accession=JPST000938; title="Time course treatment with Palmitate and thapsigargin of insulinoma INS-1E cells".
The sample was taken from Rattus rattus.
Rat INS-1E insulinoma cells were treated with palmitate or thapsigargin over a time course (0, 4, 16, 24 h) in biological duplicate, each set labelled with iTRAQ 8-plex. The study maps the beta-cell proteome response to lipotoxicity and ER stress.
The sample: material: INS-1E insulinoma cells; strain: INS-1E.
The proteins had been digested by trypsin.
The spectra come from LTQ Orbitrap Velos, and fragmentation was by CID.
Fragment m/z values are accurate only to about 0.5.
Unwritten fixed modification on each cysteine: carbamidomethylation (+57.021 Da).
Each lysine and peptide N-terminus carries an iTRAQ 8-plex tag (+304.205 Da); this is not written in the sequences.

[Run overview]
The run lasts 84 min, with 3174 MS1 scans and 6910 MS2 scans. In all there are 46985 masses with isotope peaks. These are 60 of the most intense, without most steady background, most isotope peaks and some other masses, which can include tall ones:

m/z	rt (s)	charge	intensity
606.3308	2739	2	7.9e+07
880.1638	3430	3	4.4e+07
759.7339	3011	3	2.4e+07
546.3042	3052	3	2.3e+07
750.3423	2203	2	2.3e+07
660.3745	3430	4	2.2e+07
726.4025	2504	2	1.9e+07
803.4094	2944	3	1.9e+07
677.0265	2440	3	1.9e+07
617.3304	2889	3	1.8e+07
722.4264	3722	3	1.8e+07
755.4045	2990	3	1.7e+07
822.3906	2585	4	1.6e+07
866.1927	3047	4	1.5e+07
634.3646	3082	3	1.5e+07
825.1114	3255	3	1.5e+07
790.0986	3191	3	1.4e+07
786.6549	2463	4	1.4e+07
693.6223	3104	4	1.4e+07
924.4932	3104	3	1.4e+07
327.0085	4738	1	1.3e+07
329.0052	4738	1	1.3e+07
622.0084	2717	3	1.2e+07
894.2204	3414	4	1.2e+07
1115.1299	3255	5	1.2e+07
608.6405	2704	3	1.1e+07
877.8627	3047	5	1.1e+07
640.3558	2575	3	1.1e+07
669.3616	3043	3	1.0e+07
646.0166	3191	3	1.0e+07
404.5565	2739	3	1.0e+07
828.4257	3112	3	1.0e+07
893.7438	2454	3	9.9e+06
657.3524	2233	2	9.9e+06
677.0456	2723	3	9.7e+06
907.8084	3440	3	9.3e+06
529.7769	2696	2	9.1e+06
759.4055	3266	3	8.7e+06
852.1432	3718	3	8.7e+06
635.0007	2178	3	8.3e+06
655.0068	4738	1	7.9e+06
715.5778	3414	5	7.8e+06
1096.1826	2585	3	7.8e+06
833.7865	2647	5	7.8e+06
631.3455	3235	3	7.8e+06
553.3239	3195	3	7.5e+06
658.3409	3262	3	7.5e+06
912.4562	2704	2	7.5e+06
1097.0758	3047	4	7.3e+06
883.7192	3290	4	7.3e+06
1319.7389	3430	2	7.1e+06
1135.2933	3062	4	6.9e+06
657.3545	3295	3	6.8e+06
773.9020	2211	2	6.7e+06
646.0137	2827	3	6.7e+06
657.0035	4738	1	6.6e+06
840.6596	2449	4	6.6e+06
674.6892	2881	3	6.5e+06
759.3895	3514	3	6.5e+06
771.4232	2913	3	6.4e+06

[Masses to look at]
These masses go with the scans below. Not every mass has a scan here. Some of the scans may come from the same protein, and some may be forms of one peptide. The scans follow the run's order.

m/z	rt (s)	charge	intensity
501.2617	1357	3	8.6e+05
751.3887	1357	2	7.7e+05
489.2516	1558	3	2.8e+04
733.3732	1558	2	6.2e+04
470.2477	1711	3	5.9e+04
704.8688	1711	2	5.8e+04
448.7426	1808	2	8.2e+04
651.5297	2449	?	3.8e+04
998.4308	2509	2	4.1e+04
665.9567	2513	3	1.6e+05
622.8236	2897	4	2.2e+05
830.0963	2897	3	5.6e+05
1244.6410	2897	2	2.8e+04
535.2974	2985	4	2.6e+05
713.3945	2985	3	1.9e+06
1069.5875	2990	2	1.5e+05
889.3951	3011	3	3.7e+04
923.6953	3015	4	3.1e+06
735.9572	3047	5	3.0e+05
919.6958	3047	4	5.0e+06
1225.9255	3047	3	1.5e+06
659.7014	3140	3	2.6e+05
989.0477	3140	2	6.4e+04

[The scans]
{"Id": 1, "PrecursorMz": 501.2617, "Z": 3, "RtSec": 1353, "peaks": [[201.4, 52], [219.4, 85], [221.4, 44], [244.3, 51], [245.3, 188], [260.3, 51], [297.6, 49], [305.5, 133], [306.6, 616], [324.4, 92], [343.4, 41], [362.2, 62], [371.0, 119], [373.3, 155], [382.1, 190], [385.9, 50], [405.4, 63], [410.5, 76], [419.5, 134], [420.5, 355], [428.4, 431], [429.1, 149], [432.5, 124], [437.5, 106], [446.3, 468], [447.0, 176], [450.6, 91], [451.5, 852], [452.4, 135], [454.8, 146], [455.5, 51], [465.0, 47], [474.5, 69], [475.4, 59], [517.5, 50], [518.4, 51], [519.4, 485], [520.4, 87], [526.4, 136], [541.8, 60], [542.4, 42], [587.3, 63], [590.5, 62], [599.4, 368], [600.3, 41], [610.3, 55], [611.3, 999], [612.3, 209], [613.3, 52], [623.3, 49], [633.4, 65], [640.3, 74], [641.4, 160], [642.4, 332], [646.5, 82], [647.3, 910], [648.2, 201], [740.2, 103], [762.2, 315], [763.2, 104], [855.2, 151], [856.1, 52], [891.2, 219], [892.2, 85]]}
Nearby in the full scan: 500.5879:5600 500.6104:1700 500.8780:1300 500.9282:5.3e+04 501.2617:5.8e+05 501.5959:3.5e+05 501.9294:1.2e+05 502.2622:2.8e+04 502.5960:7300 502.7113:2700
Proposed peptide: DVQDECK, probability 99%
Protein: Oxaloacetate tautomerase FAHD1, mitochondrial (Fahd1, Q6AYQ8, Rattus norvegicus)
Annotation:
b4++	382.1
y4++	428.4
b5++	446.3
y1	451.5
y1 iso1	452.4
b2	519.4
b2 iso1	520.4
b6++	526.4
y6++	541.8
y2	611.3
y2 iso1	612.3
b3	647.3
b3 iso1	648.2
y3	740.2
b4	762.2
b4 iso1	763.2

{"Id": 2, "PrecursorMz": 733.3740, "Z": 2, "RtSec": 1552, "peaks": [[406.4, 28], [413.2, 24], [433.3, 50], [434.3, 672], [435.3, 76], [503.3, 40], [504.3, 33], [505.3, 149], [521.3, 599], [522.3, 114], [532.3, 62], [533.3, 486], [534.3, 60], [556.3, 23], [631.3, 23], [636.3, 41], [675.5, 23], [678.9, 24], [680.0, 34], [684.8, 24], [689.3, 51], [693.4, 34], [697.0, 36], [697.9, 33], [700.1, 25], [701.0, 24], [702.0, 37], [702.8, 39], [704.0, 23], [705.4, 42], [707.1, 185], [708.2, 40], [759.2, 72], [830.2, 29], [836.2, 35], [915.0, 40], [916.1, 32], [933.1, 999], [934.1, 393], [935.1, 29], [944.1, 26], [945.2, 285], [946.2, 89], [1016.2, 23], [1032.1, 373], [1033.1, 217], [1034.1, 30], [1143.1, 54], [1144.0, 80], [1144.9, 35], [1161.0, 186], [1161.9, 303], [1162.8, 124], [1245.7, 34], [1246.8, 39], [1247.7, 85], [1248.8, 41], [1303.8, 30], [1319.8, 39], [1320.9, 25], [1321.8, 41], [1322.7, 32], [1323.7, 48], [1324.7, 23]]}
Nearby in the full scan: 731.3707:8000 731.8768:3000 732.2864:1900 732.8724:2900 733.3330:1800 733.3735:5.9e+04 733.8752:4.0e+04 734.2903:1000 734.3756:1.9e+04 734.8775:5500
Proposed peptide: EVPEADATSSR, probability 99%
Protein: C-Jun-amino-terminal kinase-interacting protein 3 (Mapk8ip3, E9PSK7, Rattus norvegicus)
Annotation:
b1	434.3
b1 iso1	435.3
a2	505.3
y5	521.3
y5 iso1	522.3
b2	533.3
b2 iso1	534.3
y7	707.1
y7 iso1	708.2
b4	759.2
b5	830.2
y8	836.2
y9	933.1
y9 iso1	934.1
b6	945.2
b6 iso1	946.2
b7	1016.2
y10	1032.1
y10 iso1	1033.1

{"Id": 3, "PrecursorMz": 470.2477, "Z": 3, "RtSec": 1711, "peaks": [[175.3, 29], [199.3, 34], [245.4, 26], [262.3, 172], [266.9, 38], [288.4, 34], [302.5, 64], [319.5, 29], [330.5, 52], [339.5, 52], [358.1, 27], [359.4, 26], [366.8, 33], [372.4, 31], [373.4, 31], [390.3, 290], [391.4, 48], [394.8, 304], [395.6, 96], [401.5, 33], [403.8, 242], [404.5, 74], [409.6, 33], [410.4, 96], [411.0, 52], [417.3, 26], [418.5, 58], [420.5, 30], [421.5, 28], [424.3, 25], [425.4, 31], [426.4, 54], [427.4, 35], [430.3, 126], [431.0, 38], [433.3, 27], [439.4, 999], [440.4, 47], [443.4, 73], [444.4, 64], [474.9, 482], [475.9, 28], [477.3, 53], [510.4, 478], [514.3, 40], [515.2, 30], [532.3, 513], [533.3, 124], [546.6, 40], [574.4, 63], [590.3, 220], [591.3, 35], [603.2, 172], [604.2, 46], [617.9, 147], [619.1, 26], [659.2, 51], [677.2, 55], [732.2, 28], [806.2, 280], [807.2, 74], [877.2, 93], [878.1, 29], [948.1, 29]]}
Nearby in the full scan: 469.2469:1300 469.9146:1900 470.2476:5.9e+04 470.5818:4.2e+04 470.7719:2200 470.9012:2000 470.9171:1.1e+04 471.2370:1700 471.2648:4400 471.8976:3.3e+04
Proposed peptide: DGLSEAAAQSR, probability 99%
Protein: Bifunctional coenzyme A synthase (Coasy, Q5XIA5, Rattus norvegicus)
Annotation:
y2	262.3
y7++	366.8
y3	390.3
y3 iso1	391.4
b5-H2O++	394.8
b5++	403.8
y8++	410.4
b6-H2O++	430.3
b6++	439.4
b7++	474.9
b2	477.3
b8++	510.4
y5	532.3
y5 iso1	533.3
b3	590.3
b3 iso1	591.3
y6	603.2
y6 iso1	604.2
b10++	617.9
b4	677.2
y7	732.2
b5	806.2
b5 iso1	807.2
b6	877.2
b6 iso1	878.1

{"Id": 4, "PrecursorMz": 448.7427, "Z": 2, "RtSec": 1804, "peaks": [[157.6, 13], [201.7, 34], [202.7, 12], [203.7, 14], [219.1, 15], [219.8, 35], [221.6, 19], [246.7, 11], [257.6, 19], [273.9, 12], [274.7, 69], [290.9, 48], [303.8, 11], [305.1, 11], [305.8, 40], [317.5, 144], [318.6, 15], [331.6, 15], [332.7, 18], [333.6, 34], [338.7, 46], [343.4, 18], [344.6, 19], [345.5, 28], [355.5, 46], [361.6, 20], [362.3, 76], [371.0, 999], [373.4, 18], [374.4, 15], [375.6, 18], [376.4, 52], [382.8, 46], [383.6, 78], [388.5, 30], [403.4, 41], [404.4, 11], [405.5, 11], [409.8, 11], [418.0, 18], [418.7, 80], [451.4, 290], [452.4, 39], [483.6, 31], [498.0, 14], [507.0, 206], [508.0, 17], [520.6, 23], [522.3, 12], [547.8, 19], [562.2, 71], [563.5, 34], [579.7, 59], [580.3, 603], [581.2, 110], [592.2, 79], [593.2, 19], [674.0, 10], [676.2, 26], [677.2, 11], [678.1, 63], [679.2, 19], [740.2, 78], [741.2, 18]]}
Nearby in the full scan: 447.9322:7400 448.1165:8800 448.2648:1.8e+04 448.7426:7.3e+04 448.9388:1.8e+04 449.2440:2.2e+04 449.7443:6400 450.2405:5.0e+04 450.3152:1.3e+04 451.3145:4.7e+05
Proposed peptide: no confident match

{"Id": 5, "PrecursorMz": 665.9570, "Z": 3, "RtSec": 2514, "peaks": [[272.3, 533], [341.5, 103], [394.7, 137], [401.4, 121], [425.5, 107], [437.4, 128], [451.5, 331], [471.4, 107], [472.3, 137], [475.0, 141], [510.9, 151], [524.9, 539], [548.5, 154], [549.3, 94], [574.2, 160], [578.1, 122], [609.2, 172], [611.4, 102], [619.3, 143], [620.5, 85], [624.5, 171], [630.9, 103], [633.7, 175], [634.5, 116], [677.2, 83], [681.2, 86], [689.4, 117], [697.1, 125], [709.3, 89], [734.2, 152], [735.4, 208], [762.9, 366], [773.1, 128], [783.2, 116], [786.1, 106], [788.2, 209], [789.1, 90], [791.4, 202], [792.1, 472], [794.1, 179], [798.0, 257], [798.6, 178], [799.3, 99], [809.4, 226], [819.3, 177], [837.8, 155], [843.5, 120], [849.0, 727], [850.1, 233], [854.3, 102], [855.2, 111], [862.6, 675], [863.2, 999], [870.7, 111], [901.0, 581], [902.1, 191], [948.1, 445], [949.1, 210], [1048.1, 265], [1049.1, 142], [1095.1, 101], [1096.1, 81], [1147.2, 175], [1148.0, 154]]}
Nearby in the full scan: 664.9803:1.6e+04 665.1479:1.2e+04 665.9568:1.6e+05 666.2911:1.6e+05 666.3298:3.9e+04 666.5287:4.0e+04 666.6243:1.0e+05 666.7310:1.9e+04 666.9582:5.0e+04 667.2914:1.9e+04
Proposed peptide: CCM(+31.99)LFVDDM(+15.99)AEPR, probability 90%
Protein: Cell cycle and apoptosis regulator 2 (Ccar2, F1LM55, Rattus norvegicus)
Annotation:
y9++	548.5
b6++	574.2
y6	734.2
b9++	762.9
b3	788.2
b3 iso1	789.1
b10++	798.0
y7	849.0
y7 iso1	850.1
b11++	863.2
b4	901.0
b4 iso1	902.1
y8	948.1
y8 iso1	949.1
b5	1048.1
b5 iso1	1049.1
y9	1095.1
y9 iso1	1096.1
b6	1147.2

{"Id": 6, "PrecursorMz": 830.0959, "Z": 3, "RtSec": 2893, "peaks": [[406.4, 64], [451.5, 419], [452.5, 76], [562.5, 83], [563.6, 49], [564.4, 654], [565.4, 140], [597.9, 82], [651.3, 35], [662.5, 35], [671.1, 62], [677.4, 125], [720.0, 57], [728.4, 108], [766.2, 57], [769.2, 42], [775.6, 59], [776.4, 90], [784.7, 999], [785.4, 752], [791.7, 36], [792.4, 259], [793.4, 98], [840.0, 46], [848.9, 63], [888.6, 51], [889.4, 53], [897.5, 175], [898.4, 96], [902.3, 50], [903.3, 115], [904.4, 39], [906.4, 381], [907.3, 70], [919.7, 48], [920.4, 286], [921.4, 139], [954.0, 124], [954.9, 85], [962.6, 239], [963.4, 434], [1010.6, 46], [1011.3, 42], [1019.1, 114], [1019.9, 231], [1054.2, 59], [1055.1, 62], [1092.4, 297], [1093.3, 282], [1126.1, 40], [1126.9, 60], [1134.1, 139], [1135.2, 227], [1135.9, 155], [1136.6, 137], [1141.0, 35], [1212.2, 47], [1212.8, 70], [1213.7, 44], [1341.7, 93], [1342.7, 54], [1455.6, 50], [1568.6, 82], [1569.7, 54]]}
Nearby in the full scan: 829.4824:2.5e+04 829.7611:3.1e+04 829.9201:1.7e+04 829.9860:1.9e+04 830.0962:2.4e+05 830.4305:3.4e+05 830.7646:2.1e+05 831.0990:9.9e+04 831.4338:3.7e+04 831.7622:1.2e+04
Proposed peptide: TSASDCQSAENIQDILK, probability 99%
Protein: a variant or close relative of Golgin subfamily A member 2 (Golga2, Q62839, Rattus norvegicus)
Annotation:
b1	406.4
y1	451.5
y1 iso1	452.5
b8-H2O++	562.5
y2	564.4
y2 iso1	565.4
b9-H2O++	597.9
b4	651.3
b10-H2O++	662.5
y3	677.4
b11++	728.4
b5	766.2
b12++	784.7
y4	792.4
y4 iso1	793.4
b13-H2O++	840.0
b13++	848.9
b14-H2O++	897.5
b14++	906.4
y13++	919.7
y5	920.4
y5 iso1	921.4
b15-H2O++ or y14-H2O++	954.0
y14++ or b15++	963.4
b16-H2O++	1010.6
b16++	1019.9
b10	1341.7
b10 iso1	1342.7
b11	1455.6
b12	1568.6
b12 iso1	1569.7

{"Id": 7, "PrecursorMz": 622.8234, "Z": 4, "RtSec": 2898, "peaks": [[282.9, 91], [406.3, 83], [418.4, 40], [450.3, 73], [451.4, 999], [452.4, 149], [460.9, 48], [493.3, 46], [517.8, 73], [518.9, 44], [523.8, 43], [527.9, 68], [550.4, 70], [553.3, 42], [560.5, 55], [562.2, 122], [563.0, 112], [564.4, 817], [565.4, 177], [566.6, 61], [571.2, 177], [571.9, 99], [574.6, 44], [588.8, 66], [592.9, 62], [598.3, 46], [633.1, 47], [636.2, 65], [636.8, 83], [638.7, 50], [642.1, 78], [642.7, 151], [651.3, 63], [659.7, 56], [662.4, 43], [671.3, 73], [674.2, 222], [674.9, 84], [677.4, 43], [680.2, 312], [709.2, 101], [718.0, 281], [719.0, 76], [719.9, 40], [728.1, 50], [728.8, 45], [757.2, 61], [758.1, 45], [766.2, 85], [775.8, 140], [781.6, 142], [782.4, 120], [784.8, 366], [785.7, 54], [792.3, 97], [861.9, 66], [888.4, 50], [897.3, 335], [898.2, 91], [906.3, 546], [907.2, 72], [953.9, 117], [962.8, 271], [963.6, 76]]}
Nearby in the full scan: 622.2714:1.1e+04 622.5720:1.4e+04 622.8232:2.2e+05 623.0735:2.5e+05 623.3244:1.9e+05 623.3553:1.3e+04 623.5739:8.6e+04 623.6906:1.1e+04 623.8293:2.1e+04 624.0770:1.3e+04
The same neutral mass as scan 6, at another charge and at about the same time. The peaks in common include that scan's b1, b4, b5, b12++, b14++, y1, y3 and y4.
Proposed peptide: TSASDCQSAENIQDILK, probability 99%
Protein: a variant or close relative of Golgin subfamily A member 2 (Golga2, Q62839, Rattus norvegicus)
Annotation:
y2++ or b3++	282.9
b1	406.3
y1	451.4
y1 iso1	452.4
b2	493.3
b8-H2O++	562.2
y2 or b3	564.4
b8++	571.2
b4	651.3
b10++	671.3
y9++	674.2
y3	677.4
y10++	718.0
b5	766.2
b12-H2O++	775.8
b12++	784.8
y4	792.3
y12++	861.9
b14-H2O++	897.3
b14++	906.3
b15-H2O++ or y14-H2O++	953.9
b15++ or y14++	962.8

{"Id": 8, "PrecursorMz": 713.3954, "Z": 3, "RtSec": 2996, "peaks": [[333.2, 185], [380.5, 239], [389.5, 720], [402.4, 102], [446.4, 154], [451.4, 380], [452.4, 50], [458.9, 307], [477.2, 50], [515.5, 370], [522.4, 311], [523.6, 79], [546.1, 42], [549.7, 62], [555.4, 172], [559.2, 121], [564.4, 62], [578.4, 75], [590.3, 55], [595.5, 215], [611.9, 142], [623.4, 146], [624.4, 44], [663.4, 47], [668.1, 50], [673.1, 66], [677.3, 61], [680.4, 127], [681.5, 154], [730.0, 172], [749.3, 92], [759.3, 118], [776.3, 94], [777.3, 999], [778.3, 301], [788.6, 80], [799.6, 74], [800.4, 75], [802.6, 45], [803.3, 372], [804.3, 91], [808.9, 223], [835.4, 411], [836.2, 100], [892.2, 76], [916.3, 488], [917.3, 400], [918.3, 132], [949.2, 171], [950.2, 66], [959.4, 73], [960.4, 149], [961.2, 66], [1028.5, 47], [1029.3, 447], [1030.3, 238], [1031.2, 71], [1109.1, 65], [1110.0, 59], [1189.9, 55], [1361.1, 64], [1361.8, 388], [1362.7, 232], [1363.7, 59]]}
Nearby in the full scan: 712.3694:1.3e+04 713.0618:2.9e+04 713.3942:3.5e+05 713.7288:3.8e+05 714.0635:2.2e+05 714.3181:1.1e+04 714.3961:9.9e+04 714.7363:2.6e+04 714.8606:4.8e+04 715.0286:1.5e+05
Proposed peptide: GDINVLLCGDPGTAK, probability 99%
Protein: DNA replication licensing factor MCM2 (Mcm2, D3ZP96, Rattus norvegicus)
Annotation:
y5++	389.5
y1	451.4
y1 iso1	452.4
b2	477.2
b7++	515.5
y2	522.4
y2 iso1	523.6
y8-H2O++	546.1
y8++	555.4
b3	590.3
b8++	595.5
y9++	611.9
y3	623.4
y3 iso1	624.4
y4-NH3	663.4
y10++	668.1
y4	680.4
b10++	681.5
b11++	730.0
b12-H2O++	749.3
y5-H2O	759.3
y5	777.3
y5 iso1	778.3
b5	803.3
b5 iso1	804.3
b13++	808.9
b14-H2O++	835.4
y6	892.2
b6	916.3
y7	949.2
y7 iso1	950.2
b7	1029.3
b7 iso1	1030.3

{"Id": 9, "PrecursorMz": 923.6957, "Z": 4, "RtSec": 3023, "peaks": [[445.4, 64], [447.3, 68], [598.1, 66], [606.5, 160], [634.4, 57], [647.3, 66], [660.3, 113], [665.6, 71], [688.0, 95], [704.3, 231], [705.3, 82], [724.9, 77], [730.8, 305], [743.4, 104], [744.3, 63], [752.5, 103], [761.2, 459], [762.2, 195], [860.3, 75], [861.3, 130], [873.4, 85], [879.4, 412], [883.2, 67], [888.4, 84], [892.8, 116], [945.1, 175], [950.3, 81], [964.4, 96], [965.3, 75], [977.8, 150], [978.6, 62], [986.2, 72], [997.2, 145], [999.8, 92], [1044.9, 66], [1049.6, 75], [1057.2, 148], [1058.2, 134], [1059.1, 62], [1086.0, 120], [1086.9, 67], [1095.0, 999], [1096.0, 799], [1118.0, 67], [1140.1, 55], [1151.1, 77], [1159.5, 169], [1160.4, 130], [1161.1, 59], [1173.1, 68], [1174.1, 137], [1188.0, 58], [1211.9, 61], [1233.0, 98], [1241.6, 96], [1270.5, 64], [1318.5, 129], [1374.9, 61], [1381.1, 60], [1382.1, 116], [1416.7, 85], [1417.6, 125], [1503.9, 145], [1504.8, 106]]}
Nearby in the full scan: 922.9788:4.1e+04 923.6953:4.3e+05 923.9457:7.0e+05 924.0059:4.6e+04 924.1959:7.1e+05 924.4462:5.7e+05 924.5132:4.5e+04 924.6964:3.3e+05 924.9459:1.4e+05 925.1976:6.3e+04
Proposed peptide: not identified

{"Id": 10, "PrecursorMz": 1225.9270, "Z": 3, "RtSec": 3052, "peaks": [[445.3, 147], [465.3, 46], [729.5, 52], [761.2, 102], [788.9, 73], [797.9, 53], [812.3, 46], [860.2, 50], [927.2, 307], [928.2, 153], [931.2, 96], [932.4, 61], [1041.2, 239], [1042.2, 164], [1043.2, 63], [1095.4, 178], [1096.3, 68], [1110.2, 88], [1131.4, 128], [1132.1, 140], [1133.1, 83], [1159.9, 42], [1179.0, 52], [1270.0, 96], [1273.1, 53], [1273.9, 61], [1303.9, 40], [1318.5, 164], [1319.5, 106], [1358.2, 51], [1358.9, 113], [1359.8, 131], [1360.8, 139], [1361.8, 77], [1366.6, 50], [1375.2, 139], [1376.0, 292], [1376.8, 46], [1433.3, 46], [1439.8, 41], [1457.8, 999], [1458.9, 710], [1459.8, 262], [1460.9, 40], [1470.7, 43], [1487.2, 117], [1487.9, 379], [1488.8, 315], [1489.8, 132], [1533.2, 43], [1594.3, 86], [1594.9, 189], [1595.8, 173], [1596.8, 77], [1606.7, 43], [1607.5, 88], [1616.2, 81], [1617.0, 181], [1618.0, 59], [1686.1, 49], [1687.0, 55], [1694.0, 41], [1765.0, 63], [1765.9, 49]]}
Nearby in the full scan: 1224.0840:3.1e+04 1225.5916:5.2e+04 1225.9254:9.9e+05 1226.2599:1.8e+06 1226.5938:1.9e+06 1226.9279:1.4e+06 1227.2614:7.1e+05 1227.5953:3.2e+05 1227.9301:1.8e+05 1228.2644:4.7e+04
Proposed peptide: CFSIDNPGYEPEVVAVHPGGDTVAVGGSDGNVR, probability 99%
Protein: WD repeat-containing protein 1 (Wdr1, Q5RKI0, Rattus norvegicus)
Annotation:
y4	445.3
b1	465.3
y16++	729.5
y8	761.2
y17-H2O++	788.9
y17++	797.9
b4	812.3
b5	927.2
b5 iso1	928.2
y10	931.2
y10 iso1	932.4
y23++	1095.4
b17++	1110.2
y12	1131.4
y24++	1159.9
y26++	1270.0
b21++	1273.1
y14	1303.9
y27++	1318.5
b9	1358.9
y15	1360.8
y15 iso1	1361.8
y28++	1375.2
y16-H2O	1439.8
y16	1457.8
y16 iso1	1458.9
b10-NH3	1470.7
b26++	1487.2
b10	1487.9
b10 iso1	1488.8
y17	1594.9
y17 iso1	1595.8
y32++	1606.7
b29-H2O++	1607.5
b29++	1616.2
y18	1694.0
y19	1765.0
y19 iso1	1765.9

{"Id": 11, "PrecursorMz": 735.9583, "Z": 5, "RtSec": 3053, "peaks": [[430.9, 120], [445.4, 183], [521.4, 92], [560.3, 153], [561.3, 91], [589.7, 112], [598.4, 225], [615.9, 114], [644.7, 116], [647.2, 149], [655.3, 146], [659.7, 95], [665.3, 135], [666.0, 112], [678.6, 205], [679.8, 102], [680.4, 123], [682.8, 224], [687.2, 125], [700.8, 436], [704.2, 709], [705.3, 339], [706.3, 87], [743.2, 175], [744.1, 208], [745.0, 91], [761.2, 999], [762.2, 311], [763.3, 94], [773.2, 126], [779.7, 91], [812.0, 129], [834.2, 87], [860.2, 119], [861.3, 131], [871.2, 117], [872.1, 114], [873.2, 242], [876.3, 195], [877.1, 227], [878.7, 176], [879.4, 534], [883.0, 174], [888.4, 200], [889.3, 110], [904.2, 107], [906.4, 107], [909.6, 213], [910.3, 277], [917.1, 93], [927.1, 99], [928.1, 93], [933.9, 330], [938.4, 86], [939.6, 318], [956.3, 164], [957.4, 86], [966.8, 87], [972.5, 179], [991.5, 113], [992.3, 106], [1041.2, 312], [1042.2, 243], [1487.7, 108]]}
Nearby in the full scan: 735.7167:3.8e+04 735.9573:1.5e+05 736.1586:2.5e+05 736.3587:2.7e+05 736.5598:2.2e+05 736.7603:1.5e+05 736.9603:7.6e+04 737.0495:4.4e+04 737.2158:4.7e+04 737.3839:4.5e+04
Proposed peptide: CFSIDNPGYEPEVVAVHPGGDTVAVGGSDGNVR, probability 90%
Protein: WD repeat-containing protein 1 (Wdr1, Q5RKI0, Rattus norvegicus)
Annotation:
y9++	430.9
y5	560.3
y6	647.2
y7-NH3	687.2
y7	704.2
y7 iso1	705.3
y8-H2O	743.2
y8	761.2
y8 iso1	762.2
y9	860.2
y27+++	879.4
y19++	883.0
b6 or b16++	1041.2
b10	1487.7

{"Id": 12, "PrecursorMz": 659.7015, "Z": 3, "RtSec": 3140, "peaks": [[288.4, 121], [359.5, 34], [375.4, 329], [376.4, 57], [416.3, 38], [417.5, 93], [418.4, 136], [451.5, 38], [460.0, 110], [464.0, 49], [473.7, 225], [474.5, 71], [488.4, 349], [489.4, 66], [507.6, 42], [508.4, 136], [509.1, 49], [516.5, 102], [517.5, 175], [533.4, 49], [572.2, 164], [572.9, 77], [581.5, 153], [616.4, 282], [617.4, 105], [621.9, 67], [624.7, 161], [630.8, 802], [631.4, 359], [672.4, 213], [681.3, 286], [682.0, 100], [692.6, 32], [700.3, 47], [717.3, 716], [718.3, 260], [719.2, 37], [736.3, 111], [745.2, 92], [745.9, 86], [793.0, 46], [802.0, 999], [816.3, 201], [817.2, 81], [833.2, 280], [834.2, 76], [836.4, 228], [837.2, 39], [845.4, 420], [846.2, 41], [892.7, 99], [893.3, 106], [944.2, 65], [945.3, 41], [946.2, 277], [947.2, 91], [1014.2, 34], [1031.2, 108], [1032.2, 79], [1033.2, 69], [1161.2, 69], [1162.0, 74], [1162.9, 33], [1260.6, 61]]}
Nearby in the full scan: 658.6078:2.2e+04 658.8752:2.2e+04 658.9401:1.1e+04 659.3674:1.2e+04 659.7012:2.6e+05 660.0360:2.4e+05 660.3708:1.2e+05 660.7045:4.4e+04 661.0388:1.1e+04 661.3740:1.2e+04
Proposed peptide: IDGQDISQVTQISLR, probability 99%
Protein: ATP-binding cassette sub-family B member 6 (Abcb6, O70595, Rattus norvegicus)
Annotation:
y2	288.4
y3	375.4
y3 iso1	376.4
b1	418.4
b6++	473.7
y4	488.4
y4 iso1	489.4
b7-H2O++	508.4
y9++	516.5
b7++	517.5
b2	533.4
b3-H2O or b8-H2O++	572.2
b8++	581.5
y5	616.4
y5 iso1	617.4
b9++ or y11++	630.8
b10-H2O++	672.4
b10++	681.3
y6	717.3
b11-H2O++	736.3
b11++	745.2
b12-H2O++	793.0
b12++	802.0
y7 or b5-NH3	816.3
b5	833.2
b5 iso1	834.2
b13-H2O++	836.4
b13++	845.4
b9	1260.6

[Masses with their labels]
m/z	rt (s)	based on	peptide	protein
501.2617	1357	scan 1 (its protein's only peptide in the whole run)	DVQDECK	Fahd1 (rests on one peptide)
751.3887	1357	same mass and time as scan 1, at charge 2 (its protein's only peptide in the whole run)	DVQDECK	Fahd1 (rests on one peptide)
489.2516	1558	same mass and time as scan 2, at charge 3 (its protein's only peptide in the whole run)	EVPEADATSSR	Mapk8ip3 (rests on one peptide)
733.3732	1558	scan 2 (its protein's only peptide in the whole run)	EVPEADATSSR	Mapk8ip3 (rests on one peptide)
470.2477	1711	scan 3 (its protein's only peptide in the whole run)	DGLSEAAAQSR	Coasy (rests on one peptide)
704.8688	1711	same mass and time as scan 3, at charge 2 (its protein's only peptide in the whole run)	DGLSEAAAQSR	Coasy (rests on one peptide)
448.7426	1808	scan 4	unlabelled	-
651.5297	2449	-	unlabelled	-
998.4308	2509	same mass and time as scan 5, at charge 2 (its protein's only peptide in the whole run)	CCM(+31.99)LFVDDM(+15.99)AEPR	Ccar2 (rests on one peptide)
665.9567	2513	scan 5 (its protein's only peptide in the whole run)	CCM(+31.99)LFVDDM(+15.99)AEPR	Ccar2 (rests on one peptide)
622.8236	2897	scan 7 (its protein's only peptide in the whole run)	TSASDCQSAENIQDILK	a variant or close relative of Golga2 (rests on one peptide)
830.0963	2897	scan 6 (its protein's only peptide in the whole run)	TSASDCQSAENIQDILK	a variant or close relative of Golga2 (rests on one peptide)
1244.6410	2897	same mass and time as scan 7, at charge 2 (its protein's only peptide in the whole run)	TSASDCQSAENIQDILK	a variant or close relative of Golga2 (rests on one peptide)
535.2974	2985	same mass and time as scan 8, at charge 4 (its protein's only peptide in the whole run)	GDINVLLCGDPGTAK	Mcm2 (rests on one peptide)
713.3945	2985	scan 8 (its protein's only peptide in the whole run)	GDINVLLCGDPGTAK	Mcm2 (rests on one peptide)
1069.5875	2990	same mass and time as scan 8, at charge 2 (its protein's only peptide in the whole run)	GDINVLLCGDPGTAK	Mcm2 (rests on one peptide)
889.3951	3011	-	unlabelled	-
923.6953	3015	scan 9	unlabelled	-
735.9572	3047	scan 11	CFSIDNPGYEPEVVAVHPGGDTVAVGGSDGNVR	Wdr1
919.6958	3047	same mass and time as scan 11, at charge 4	CFSIDNPGYEPEVVAVHPGGDTVAVGGSDGNVR	Wdr1
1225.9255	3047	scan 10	CFSIDNPGYEPEVVAVHPGGDTVAVGGSDGNVR	Wdr1
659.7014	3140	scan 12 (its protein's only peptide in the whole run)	IDGQDISQVTQISLR	Abcb6 (rests on one peptide)
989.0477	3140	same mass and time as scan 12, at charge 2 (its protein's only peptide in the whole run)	IDGQDISQVTQISLR	Abcb6 (rests on one peptide)